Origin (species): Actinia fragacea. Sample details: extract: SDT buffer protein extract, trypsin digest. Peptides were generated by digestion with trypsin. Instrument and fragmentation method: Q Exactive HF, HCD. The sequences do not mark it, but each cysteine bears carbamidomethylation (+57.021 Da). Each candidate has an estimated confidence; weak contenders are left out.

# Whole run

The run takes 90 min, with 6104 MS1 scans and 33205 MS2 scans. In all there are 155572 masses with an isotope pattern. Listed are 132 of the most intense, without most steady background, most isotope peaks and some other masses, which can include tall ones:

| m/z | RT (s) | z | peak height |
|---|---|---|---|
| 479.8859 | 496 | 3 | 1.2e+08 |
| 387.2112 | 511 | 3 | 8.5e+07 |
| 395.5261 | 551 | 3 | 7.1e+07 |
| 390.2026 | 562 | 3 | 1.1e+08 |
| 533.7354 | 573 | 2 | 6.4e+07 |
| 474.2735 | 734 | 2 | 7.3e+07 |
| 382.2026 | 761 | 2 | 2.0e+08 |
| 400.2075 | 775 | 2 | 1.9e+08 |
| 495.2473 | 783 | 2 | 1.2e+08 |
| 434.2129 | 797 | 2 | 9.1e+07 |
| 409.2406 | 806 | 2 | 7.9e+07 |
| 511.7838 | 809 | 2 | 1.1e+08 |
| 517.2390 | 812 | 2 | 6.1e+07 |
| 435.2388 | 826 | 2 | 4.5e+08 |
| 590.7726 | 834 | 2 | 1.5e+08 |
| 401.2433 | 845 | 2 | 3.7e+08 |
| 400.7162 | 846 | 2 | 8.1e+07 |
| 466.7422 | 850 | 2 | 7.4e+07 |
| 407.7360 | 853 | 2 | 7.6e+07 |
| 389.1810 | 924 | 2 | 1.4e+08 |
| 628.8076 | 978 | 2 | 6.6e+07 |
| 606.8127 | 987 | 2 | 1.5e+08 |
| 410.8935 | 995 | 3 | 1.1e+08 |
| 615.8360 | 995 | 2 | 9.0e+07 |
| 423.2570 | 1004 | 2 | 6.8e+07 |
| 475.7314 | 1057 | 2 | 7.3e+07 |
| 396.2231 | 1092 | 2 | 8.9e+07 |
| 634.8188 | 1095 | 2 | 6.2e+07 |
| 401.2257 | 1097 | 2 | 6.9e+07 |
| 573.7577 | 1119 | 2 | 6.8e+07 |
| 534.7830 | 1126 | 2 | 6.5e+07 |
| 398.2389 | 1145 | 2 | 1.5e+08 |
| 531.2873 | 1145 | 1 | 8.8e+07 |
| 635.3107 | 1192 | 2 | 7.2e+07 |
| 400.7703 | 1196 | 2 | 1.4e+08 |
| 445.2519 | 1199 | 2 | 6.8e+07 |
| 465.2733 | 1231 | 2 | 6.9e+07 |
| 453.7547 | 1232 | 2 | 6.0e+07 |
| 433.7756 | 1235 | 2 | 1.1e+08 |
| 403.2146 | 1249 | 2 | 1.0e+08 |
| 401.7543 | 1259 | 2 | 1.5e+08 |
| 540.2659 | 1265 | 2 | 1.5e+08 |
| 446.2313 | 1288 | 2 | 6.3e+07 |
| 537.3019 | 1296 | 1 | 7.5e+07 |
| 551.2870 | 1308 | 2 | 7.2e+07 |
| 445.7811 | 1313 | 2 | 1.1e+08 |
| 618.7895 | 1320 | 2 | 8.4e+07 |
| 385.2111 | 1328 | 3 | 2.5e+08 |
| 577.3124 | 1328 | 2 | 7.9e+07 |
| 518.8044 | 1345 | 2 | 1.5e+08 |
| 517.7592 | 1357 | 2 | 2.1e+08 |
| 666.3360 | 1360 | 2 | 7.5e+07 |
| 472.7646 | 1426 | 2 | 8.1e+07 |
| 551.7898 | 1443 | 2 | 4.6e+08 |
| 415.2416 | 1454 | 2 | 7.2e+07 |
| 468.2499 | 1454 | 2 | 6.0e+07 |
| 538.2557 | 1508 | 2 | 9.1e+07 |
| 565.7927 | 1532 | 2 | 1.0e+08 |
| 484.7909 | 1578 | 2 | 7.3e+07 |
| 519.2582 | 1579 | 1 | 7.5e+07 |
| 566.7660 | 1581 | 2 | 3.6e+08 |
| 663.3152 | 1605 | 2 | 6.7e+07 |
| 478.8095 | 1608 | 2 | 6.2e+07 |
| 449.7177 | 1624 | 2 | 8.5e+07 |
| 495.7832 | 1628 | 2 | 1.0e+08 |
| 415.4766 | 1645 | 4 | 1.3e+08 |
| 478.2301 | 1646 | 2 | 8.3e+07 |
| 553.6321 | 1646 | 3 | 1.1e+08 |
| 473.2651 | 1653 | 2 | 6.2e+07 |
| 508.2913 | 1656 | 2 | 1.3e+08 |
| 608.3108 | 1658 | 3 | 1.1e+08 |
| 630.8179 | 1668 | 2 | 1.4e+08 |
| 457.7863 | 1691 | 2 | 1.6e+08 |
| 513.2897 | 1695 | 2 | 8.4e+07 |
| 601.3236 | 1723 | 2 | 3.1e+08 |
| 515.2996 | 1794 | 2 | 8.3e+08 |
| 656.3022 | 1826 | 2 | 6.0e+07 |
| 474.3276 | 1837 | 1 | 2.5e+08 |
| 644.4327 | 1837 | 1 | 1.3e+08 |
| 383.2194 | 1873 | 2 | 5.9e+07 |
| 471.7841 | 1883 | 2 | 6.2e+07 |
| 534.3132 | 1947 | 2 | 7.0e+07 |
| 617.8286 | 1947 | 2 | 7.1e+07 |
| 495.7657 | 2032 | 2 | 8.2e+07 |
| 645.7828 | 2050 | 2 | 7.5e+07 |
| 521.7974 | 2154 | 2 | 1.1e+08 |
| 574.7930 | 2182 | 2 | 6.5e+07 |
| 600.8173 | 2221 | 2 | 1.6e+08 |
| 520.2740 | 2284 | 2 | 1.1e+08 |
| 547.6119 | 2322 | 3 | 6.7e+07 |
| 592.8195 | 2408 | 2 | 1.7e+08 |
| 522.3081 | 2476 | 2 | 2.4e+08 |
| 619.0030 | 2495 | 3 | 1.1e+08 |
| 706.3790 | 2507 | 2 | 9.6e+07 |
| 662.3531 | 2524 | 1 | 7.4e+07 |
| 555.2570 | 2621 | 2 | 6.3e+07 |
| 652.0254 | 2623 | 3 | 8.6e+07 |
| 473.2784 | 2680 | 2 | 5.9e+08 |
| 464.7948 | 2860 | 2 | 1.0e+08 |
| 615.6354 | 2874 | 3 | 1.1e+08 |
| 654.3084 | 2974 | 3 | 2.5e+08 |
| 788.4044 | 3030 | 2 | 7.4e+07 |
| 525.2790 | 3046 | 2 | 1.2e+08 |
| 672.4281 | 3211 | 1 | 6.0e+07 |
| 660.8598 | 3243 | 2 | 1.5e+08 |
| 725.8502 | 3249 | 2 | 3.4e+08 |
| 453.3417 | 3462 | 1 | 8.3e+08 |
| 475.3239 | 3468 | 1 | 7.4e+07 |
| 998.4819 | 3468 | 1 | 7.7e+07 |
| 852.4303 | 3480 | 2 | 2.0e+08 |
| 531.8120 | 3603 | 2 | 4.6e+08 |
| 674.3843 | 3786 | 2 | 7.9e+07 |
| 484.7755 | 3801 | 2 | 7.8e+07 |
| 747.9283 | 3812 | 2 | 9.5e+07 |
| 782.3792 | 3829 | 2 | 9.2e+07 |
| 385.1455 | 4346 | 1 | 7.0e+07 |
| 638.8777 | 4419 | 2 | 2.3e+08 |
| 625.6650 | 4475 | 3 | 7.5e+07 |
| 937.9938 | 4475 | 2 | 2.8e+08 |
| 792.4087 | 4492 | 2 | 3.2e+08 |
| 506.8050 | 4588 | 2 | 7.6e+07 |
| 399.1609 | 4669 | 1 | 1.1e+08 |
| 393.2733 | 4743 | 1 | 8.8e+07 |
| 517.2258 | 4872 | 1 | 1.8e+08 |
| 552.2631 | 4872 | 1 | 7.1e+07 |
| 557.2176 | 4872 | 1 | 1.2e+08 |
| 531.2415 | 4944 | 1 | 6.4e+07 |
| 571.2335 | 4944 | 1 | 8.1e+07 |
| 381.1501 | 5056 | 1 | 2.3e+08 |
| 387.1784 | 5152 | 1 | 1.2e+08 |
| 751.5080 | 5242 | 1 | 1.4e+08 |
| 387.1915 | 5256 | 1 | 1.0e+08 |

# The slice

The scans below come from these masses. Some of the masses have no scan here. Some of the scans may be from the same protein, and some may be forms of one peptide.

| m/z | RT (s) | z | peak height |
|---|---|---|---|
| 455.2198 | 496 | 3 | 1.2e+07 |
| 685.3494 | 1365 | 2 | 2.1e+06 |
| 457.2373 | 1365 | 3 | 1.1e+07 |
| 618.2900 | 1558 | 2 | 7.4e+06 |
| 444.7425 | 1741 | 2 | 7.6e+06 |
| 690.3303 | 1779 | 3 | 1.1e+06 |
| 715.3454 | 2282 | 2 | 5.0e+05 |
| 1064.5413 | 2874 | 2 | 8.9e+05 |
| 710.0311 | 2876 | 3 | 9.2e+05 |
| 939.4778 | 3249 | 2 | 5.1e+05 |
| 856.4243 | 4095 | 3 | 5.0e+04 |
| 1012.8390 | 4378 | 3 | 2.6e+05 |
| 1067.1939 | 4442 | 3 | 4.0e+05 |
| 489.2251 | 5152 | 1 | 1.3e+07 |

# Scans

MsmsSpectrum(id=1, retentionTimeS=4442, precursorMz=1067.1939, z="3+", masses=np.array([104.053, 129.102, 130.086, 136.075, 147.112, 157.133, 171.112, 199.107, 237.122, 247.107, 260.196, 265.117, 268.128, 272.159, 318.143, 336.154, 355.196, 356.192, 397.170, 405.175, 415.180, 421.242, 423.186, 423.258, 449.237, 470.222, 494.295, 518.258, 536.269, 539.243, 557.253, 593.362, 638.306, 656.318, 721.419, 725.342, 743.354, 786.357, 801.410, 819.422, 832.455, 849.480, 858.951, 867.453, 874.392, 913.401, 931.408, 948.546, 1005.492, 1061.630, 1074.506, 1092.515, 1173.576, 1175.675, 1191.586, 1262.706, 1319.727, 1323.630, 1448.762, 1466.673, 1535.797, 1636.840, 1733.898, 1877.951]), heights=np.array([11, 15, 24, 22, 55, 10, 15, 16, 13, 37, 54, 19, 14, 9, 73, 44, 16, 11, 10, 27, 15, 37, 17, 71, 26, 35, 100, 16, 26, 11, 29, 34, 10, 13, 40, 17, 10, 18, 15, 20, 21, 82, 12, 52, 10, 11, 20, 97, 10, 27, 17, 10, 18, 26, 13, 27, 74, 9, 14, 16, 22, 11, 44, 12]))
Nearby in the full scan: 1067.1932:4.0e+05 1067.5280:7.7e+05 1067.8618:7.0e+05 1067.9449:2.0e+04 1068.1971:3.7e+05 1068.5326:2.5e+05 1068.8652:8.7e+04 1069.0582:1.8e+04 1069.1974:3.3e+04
Best match: YTAISPSVADSVMGSPTSEGSNLVQQVAYLK
Reliability: high, 99%
From: Rootletin-like isoform X2 (LOC116290534, A0A6P8HLA1, Actinia tenebrosa)
Matched peaks:
104.053 immonium M
129.102 y1-H2O
130.086 y1-NH3
136.075 immonium Y
147.112 y1
171.112 internal VA
199.107 internal PT
237.122 a2
247.107 b2-H2O
260.196 y2
265.117 b2
272.159 internal AIS
318.143 b3-H2O
336.154 b3
355.196 internal PSVA
356.192 internal VQQ
415.180 internal PTSE
421.242 a4
423.258 y3
449.237 b4
470.222 internal PSVAD
494.295 y4
518.258 b5-H2O
536.269 b5
557.253 internal PSVADS
593.362 y5
721.419 y6
801.410 b8-H2O
819.422 b8
832.455 y7-NH3
849.480 y7
867.453 y16(2+)
948.546 y8
1005.492 b10
1061.630 y9
1074.506 b11-H2O
1092.515 b11
1173.576 b12-H2O
1175.675 y10
1191.586 b12
1262.706 y11
1319.727 y12
1448.762 y13
1466.673 b15
1535.797 y14
1636.840 y15
1733.898 y16
1877.951 y18

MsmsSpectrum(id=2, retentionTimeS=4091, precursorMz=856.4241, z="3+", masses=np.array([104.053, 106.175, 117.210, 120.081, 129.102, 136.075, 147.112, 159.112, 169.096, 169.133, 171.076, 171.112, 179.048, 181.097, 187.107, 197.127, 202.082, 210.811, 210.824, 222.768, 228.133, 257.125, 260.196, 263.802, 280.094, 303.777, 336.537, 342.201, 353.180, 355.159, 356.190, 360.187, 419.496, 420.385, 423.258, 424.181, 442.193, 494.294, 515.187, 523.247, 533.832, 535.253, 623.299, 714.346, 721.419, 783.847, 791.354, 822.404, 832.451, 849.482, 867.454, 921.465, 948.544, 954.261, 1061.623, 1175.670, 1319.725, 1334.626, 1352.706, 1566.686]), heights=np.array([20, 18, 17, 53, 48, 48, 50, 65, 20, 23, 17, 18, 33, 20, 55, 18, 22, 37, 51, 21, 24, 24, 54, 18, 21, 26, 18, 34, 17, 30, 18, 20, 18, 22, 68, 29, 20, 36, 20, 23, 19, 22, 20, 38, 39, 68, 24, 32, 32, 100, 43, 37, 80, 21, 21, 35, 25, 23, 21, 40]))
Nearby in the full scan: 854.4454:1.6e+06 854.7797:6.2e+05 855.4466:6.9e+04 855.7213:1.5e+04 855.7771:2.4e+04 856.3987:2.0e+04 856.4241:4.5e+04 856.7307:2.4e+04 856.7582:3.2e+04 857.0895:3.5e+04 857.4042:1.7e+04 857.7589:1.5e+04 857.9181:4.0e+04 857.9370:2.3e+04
Relative to scan 1, this peptide measures about 632.31 Da lighter. Shared peaks include that scan's y4, y6, y7, y8, y9, y10, y12 and y16(2+). Moved by the same mass: that scan's b8 to 187.107 (b2 here).
Best match: SVADSVMGSPTSEGSNLVQQVAYLK
Reliability: high, 99%
From: Rootletin-like isoform X2 (LOC116290534, A0A6P8HLA1, Actinia tenebrosa)
Matched peaks:
104.053 immonium M
129.102 y1-H2O
136.075 immonium Y
147.112 y1
159.112 a2
169.096 b2-H2O
171.112 internal VA
187.107 b2
202.082 internal SN
228.133 internal NL
257.125 internal QQ
260.196 y2
355.159 b4-H2O
356.190 internal VQQ
423.258 y3
442.193 b5-H2O
494.294 y4
721.419 y6
832.451 y7-NH3
849.482 y7
867.454 y16(2+)
948.544 y8
1061.623 y9
1175.670 y10
1319.725 y12

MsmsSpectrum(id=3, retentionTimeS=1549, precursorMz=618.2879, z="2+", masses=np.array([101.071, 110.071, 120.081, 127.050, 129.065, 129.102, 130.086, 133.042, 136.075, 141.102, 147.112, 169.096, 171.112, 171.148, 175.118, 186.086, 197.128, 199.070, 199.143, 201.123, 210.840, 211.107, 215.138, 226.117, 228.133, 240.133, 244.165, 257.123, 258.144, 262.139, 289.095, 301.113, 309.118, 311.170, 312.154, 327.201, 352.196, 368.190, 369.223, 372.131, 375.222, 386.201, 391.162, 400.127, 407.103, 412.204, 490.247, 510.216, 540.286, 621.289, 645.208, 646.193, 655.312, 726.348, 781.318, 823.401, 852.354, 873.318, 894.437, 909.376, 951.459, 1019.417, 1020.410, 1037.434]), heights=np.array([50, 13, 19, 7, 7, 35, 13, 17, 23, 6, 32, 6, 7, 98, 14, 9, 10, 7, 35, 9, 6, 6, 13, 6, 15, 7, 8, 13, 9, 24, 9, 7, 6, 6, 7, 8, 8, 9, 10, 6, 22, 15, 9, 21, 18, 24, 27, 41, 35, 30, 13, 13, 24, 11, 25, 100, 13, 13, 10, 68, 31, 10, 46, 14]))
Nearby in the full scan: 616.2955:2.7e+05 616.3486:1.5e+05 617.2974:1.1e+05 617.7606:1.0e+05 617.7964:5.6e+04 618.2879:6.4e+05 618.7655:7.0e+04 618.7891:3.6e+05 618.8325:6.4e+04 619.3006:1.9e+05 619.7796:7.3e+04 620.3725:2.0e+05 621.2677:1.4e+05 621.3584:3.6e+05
Best match: VVQGACMDLDK
Reliability: high, 99%
From: Rootletin-like isoform X2 (LOC116290534, A0A6P8HLA1, Actinia tenebrosa)
Matched peaks:
101.071 immonium Q
129.065 internal GA
129.102 y1-H2O
130.086 y1-NH3
133.042 immonium C(cam)
147.112 y1
171.148 a2
186.086 internal QG
199.143 b2
228.133 internal VQ
257.123 internal QGA
262.139 y2
289.095 internal GAC
327.201 b3
375.222 y3
391.162 y6(2+)
407.103 internal CMD
490.247 y4
510.216 y9-H2O(2+)
621.289 y5
781.318 y6
852.354 y7
909.376 y8
1019.417 y9-H2O
1020.410 y9-NH3
1037.434 y9

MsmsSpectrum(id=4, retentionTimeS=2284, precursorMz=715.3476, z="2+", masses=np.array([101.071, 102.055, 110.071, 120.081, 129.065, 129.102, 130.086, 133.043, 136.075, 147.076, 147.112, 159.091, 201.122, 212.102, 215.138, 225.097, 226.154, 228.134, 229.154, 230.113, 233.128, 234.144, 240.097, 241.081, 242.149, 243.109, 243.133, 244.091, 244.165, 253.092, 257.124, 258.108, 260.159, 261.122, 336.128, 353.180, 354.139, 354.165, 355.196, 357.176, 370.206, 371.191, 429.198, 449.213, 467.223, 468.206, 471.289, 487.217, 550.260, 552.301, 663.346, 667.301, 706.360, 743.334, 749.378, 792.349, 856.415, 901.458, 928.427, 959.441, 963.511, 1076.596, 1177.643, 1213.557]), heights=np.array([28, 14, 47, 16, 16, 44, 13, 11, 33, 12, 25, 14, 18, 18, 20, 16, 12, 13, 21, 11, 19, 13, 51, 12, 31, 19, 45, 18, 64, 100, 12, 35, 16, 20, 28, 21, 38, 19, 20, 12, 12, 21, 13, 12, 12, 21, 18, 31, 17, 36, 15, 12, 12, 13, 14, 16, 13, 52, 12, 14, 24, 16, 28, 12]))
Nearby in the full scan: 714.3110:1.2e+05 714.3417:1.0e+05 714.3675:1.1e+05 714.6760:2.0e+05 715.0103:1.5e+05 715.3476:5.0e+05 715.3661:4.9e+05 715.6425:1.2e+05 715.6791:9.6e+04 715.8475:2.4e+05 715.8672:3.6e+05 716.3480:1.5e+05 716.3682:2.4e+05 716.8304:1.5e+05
Best match: EQLDQATAANQQL
Reliability: fairly high, 85%
From: Rootletin-like isoform X2 (LOC116290534, A0A6P8HLA1, Actinia tenebrosa)
Matched peaks:
101.071 immonium Q
102.055 a1
230.113 a2
240.097 b2-H2O
241.081 b2-NH3
242.149 y2-H2O
243.133 y2-NH3
257.124 internal AAN
258.108 b2
260.159 y2
353.180 b3-H2O
354.165 b3-NH3
357.176 internal QLD
370.206 y3-H2O
371.191 b3
468.206 b4-H2O
667.301 b6-H2O
928.427 b9

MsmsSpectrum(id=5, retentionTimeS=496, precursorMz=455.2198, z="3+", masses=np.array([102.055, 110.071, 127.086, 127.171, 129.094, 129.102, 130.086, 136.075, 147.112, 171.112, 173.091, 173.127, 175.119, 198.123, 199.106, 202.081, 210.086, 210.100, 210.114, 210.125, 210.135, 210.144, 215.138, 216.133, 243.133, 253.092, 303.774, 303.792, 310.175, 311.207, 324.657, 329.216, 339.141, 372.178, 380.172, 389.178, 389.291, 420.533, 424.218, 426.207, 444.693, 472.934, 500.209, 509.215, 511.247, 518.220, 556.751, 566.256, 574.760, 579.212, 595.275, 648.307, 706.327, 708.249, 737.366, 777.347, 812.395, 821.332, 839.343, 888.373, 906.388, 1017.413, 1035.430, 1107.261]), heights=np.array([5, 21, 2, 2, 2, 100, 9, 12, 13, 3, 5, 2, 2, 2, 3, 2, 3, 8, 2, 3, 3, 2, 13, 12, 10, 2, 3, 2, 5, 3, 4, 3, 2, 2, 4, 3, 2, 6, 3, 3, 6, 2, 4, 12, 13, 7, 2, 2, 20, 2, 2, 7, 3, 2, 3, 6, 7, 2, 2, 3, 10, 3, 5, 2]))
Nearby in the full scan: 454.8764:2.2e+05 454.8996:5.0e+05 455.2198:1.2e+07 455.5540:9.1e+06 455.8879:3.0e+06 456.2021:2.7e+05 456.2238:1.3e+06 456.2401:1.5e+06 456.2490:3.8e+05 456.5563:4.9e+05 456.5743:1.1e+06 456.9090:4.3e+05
Best match: SKLEEEHSNYK
Reliability: high, 99%
From: Rootletin-like isoform X2 (LOC116290534, A0A6P8HLA1, Actinia tenebrosa)
Matched peaks:
102.055 immonium E
110.071 immonium H
129.102 y1-H2O
130.086 y1-NH3
136.075 immonium Y
147.112 y1
198.123 b2-H2O
199.106 b2-NH3
202.081 internal SN
215.138 internal LE-CO
216.133 b2
243.133 internal LE
310.175 y2
311.207 b3-H2O
324.657 y5(2+)
329.216 b3
339.141 internal HSN
380.172 y6-H2O(2+)
389.178 y6(2+)
424.218 y3
426.207 y10(3+)
444.693 y7-H2O(2+)
509.215 y8-H2O(2+)
511.247 y4
518.220 y8(2+)
574.760 y9(2+)
648.307 y5
777.347 y6
888.373 y7-H2O
906.388 y7
1017.413 y8-H2O
1035.430 y8

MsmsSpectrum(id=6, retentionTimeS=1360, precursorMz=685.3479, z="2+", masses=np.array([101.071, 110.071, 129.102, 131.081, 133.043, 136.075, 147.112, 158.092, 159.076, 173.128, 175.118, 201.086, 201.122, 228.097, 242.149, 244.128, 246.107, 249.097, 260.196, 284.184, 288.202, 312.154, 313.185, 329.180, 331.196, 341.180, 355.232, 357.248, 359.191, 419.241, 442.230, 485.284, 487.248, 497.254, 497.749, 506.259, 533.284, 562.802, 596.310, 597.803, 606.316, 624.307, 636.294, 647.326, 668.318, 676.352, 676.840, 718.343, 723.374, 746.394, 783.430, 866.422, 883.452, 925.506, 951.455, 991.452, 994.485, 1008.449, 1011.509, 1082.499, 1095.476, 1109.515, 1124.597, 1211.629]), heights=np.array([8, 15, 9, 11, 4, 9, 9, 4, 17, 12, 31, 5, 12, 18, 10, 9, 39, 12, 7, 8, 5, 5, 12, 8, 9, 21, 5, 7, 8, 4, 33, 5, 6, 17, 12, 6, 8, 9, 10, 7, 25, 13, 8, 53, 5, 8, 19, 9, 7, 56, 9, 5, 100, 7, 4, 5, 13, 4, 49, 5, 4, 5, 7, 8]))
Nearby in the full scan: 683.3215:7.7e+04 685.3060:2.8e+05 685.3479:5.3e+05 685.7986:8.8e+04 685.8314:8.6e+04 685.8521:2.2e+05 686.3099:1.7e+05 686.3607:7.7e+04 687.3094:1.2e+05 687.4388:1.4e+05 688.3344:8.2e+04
Best match: SASLQHVNNMIR
Reliability: fairly high, 90%
From: Rootletin-like isoform X2 (LOC116290534, A0A6P8HLA1, Actinia tenebrosa)
Matched peaks:
101.071 immonium Q
110.071 immonium H
131.081 a2
158.092 y1-NH3
159.076 b2
173.128 internal SL-CO
175.118 y1
201.122 internal SL
228.097 b3-H2O
242.149 internal LQ
246.107 b3
288.202 y2
329.180 internal SLQ
331.196 a4
341.180 b4-H2O
359.191 b4
419.241 y3
442.230 y7(2+)
487.248 b5
497.749 y8-NH3(2+)
506.259 y8(2+)
533.284 y4
562.802 y9(2+)
596.310 a6
597.803 y10-NH3(2+)
606.316 y10(2+)
624.307 b6
647.326 y5
676.352 prec-H2O(2+)
676.840 prec-NH3(2+)
723.374 b7
746.394 y6
866.422 y7-NH3
883.452 y7
951.455 b9
994.485 y8-NH3
1011.509 y8
1082.499 b10
1124.597 y9
1211.629 y10

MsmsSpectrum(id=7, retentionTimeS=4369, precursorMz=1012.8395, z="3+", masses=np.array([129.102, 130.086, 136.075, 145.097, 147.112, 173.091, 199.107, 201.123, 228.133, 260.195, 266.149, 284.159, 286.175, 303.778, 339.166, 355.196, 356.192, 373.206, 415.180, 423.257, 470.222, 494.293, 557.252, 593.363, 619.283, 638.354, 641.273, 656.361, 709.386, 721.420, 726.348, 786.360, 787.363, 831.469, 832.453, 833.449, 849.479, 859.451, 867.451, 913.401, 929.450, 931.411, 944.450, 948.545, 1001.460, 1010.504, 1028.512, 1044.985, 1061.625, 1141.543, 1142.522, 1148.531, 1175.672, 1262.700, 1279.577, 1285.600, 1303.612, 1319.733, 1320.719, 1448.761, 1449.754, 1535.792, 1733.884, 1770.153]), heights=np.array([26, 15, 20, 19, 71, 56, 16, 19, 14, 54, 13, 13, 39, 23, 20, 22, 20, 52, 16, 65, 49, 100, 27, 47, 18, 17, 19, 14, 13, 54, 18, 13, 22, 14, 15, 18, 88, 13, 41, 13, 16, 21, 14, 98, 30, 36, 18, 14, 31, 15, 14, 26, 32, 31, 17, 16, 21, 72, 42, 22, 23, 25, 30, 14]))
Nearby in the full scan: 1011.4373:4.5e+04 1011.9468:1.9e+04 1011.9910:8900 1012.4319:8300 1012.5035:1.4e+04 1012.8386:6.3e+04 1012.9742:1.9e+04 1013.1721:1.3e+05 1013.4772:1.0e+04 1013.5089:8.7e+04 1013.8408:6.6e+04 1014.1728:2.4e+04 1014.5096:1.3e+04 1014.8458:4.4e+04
Relative to scan 1, the neutral mass is about 163.06 Da lighter. Recurring here: scan 1's y9, y10, y11, y12, y13, y14, y16 and y16(2+). Shifted by that mass: that scan's b3 to 173.091 (b2 here), b4 to 286.175 (b3 here), b5 to 373.206 (b4 here), b8 to 656.361 (b7 here), b11 to 929.450 (b10 here).
Best match: TAISPSVADSVMGSPTSEGSNLVQQVAYLK
Reliability: high, 99%
From: Rootletin-like isoform X2 (LOC116290534, A0A6P8HLA1, Actinia tenebrosa)
Matched peaks:
129.102 y1-H2O
130.086 y1-NH3
136.075 immonium Y
145.097 a2
147.112 y1
173.091 b2
199.107 internal PT
201.123 internal IS
228.133 internal NL
260.195 y2
266.149 internal PSV-H2O
284.159 internal PSV
286.175 b3
355.196 b4-H2O
356.192 internal VQQ
373.206 b4
415.180 internal PTSE
423.257 y3
470.222 internal PSVAD
494.293 y4
557.252 internal PSVADS
593.363 y5
638.354 b7-H2O
656.361 b7
709.386 b8-H2O
721.420 y6
832.453 y7-NH3
849.479 y7
867.451 y16(2+)
929.450 b10
948.545 y8
1010.504 b11-H2O
1028.512 b11
1061.625 y9
1141.543 b12-H2O
1175.672 y10
1262.700 y11
1285.600 b14-H2O
1303.612 b14
1319.733 y12
1448.761 y13
1449.754 y13 iso1
1535.792 y14
1733.884 y16

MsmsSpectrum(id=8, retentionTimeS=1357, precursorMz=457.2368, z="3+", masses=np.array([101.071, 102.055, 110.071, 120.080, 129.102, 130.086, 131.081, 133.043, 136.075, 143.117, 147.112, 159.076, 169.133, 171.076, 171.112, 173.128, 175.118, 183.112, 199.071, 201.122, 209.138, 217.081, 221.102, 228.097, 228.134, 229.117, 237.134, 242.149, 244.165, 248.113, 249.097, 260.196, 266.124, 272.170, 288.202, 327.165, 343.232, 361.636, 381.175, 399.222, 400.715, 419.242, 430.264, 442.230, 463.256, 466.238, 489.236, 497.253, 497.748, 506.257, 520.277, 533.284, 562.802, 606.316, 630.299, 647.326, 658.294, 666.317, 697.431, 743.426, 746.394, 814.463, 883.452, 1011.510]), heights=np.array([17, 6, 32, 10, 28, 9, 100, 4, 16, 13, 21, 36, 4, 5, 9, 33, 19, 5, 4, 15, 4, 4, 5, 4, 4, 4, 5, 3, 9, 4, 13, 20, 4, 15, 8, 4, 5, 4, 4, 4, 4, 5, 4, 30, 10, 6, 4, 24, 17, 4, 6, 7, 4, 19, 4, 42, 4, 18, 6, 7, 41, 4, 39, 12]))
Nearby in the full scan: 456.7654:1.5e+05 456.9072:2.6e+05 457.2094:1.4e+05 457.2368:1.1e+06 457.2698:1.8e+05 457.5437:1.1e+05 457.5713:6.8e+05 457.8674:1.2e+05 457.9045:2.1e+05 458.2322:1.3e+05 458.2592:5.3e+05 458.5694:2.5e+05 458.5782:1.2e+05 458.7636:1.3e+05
The same neutral mass as scan 6, in a different charge state and at about the same time. The peaks in common include that scan's y5, y6, y7, y7(2+), y8, y8(2+), y9(2+) and y10(2+).
Best match: SASLQHVNNMIR
Reliability: high, 99%
From: Rootletin-like isoform X2 (LOC116290534, A0A6P8HLA1, Actinia tenebrosa)
Matched peaks:
101.071 immonium Q
110.071 immonium H
131.081 a2
159.076 b2
173.128 internal SL-CO
175.118 y1
183.112 internal SL-H2O
201.122 internal SL
209.138 internal HV-CO
228.097 b3-H2O
237.134 internal HV
242.149 internal LQ
266.124 internal QH
288.202 y2
419.242 y3
442.230 y7(2+)
466.238 internal SLQH
497.748 y8-NH3(2+)
506.257 y8(2+)
533.284 y4
562.802 y9(2+)
606.316 y10(2+)
630.299 y5-NH3
647.326 y5
746.394 y6
883.452 y7
1011.510 y8

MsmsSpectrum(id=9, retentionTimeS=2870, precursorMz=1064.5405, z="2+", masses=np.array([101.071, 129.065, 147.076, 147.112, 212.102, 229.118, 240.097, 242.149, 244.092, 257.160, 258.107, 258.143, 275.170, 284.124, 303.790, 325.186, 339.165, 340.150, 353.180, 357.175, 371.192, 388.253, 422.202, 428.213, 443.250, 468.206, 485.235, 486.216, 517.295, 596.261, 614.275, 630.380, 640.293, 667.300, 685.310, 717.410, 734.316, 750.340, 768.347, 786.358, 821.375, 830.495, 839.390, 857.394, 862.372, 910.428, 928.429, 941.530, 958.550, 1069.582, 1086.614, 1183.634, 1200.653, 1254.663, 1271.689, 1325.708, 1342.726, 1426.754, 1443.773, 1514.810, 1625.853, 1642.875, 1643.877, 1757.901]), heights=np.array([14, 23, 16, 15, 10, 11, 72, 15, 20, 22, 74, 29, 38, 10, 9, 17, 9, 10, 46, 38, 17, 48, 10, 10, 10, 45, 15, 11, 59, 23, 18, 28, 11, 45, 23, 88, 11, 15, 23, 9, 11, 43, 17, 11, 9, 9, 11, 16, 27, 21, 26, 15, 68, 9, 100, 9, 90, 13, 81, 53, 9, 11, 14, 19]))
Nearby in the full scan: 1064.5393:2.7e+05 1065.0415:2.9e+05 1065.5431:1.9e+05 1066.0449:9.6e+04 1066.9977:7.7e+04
Against scan 4, this peptide measures about 698.39 Da heavier. Shared peaks include scan 4's b2, b3 and b9. Moved by the same mass: scan 4's y2 to 958.550 (y8 here).
Best match: EQLDQATAANQQLSLEIQK
Reliability: high, 99%
From: Rootletin-like isoform X2 (LOC116290534, A0A6P8HLA1, Actinia tenebrosa)
Matched peaks:
101.071 immonium Q
147.112 y1
229.118 internal LD
240.097 b2-H2O
242.149 internal QL
244.092 internal DQ
257.160 y2-H2O
258.107 b2
258.143 y2-NH3
275.170 y2
353.180 b3-H2O
357.175 internal QLD
371.192 b3
388.253 y3
428.213 internal LDQA
443.250 internal LSLE
468.206 b4-H2O
485.235 internal QLDQ
486.216 b4
517.295 y4
596.261 b5-H2O
614.275 b5
630.380 y5
667.300 b6-H2O
685.310 b6
717.410 y6
768.347 b7-H2O
786.358 b7
830.495 y7
839.390 b8-H2O
857.394 b8
910.428 b9-H2O
928.429 b9
941.530 y8-NH3
958.550 y8
1069.582 y9-NH3
1086.614 y9
1183.634 y10-NH3
1200.653 y10
1254.663 y11-NH3
1271.689 y11
1325.708 y12-NH3
1342.726 y12
1426.754 y13-NH3
1443.773 y13
1514.810 y14
1625.853 y15-NH3
1642.875 y15
1643.877 y15 iso1
1757.901 y16

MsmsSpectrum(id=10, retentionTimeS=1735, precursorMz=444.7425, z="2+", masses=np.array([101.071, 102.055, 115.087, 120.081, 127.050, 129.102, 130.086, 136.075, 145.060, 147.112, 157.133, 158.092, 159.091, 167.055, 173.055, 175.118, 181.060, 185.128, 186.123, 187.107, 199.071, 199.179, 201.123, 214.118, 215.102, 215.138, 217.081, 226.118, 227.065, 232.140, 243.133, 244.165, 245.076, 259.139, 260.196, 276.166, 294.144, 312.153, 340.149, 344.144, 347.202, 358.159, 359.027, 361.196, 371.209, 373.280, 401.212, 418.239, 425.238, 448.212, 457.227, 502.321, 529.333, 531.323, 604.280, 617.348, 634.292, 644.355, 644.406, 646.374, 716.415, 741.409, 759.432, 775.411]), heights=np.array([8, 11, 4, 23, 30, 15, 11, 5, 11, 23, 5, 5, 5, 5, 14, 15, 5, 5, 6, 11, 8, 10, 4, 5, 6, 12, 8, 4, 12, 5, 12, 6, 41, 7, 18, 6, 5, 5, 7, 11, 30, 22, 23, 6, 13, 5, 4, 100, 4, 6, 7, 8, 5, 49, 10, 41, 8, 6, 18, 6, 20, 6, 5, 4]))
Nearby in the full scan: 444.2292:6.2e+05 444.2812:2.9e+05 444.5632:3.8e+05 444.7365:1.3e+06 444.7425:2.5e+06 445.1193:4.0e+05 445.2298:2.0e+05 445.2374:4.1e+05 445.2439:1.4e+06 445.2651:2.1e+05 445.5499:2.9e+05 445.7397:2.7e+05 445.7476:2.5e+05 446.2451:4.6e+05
Best match: EDLLAATR
Reliability: high, 99%
From: Rootletin-like isoform X2 (LOC116290534, A0A6P8HLA1, Actinia tenebrosa)
Matched peaks:
102.055 a1
157.133 internal LA-CO
158.092 y1-NH3
175.118 y1
185.128 internal LA
217.081 a2
227.065 b2-H2O
245.076 b2
259.139 y2-NH3
276.166 y2
340.149 b3-H2O
347.202 y3
358.159 b3
401.212 y4-NH3
418.239 y4
531.323 y5
644.406 y6
759.432 y7

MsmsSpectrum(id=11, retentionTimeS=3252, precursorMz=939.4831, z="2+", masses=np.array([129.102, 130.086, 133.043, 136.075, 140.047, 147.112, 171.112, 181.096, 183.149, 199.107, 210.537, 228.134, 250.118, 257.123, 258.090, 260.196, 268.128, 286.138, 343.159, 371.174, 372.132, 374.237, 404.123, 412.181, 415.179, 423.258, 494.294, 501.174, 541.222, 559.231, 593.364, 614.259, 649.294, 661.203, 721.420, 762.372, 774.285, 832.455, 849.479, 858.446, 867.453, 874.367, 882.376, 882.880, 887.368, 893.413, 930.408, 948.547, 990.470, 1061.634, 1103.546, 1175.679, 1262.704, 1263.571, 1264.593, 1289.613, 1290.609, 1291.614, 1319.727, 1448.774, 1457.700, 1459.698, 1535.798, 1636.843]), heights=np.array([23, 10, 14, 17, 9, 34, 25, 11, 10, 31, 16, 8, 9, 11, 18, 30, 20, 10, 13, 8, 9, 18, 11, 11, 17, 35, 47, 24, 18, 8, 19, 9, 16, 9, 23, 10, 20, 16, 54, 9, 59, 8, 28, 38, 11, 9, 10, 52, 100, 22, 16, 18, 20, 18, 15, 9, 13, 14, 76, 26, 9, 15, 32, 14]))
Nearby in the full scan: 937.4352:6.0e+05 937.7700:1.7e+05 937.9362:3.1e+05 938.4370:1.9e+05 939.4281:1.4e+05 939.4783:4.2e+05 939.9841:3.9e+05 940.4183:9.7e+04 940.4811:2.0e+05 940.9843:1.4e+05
Against scan 2, this peptide measures about 689.30 Da lighter. Shared peaks include scan 2's y4, y6, y7, y8, y9, y10, y12 and y16(2+).
Best match: GSPTSEGSNLVQQVAYLK
Reliability: high, 99%
From: Rootletin-like isoform X2 (LOC116290534, A0A6P8HLA1, Actinia tenebrosa)
Matched peaks:
129.102 y1-H2O
130.086 y1-NH3
136.075 immonium Y
147.112 y1
171.112 internal VA
181.096 internal PT-H2O
199.107 internal PT
228.134 internal NL
257.123 internal QQ
260.196 y2
268.128 internal SPT-H2O
286.138 internal SPT
343.159 b4
412.181 b5-H2O
415.179 internal PTSE
423.258 y3
494.294 y4
541.222 b6-H2O
559.231 b6
593.364 y5
721.420 y6
832.455 y7-NH3
849.479 y7
858.446 y16-H2O(2+)
867.453 y16(2+)
930.408 b10
948.547 y8
1061.634 y9
1175.679 y10
1262.704 y11
1319.727 y12
1448.774 y13
1535.798 y14
1636.843 y15

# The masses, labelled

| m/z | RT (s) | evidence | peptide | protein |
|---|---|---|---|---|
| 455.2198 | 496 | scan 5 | SKLEEEHSNYK | Rootletin-like isoform X2 (A0A6P8HLA1) |
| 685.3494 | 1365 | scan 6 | SASLQHVNNMIR | Rootletin-like isoform X2 (A0A6P8HLA1) |
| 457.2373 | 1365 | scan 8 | SASLQHVNNMIR | Rootletin-like isoform X2 (A0A6P8HLA1) |
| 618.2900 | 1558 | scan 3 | VVQGACMDLDK | Rootletin-like isoform X2 (A0A6P8HLA1) |
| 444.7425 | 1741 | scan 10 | EDLLAATR | Rootletin-like isoform X2 (A0A6P8HLA1) |
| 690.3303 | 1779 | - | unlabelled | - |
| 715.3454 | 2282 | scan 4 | EQLDQATAANQQL | Rootletin-like isoform X2 (A0A6P8HLA1) |
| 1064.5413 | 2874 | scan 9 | EQLDQATAANQQLSLEIQK | Rootletin-like isoform X2 (A0A6P8HLA1) |
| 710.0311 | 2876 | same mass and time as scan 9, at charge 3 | EQLDQATAANQQLSLEIQK | Rootletin-like isoform X2 (A0A6P8HLA1) |
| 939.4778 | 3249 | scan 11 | GSPTSEGSNLVQQVAYLK | Rootletin-like isoform X2 (A0A6P8HLA1) |
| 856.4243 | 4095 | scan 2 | SVADSVMGSPTSEGSNLVQQVAYLK | Rootletin-like isoform X2 (A0A6P8HLA1) |
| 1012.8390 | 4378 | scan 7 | TAISPSVADSVMGSPTSEGSNLVQQVAYLK | Rootletin-like isoform X2 (A0A6P8HLA1) |
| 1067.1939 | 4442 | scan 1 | YTAISPSVADSVMGSPTSEGSNLVQQVAYLK | Rootletin-like isoform X2 (A0A6P8HLA1) |
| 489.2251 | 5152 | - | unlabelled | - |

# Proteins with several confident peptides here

- Scans 1, 2, 3, 4, 5, 6, 7, 8, 9, 10 and 11: 10 peptides of Rootletin-like isoform X2 (LOC116290534, A0A6P8HLA1, Actinia tenebrosa). These scans cover residues 83-90, 124-165, 256-286 and 354-364 of its 2150 residues.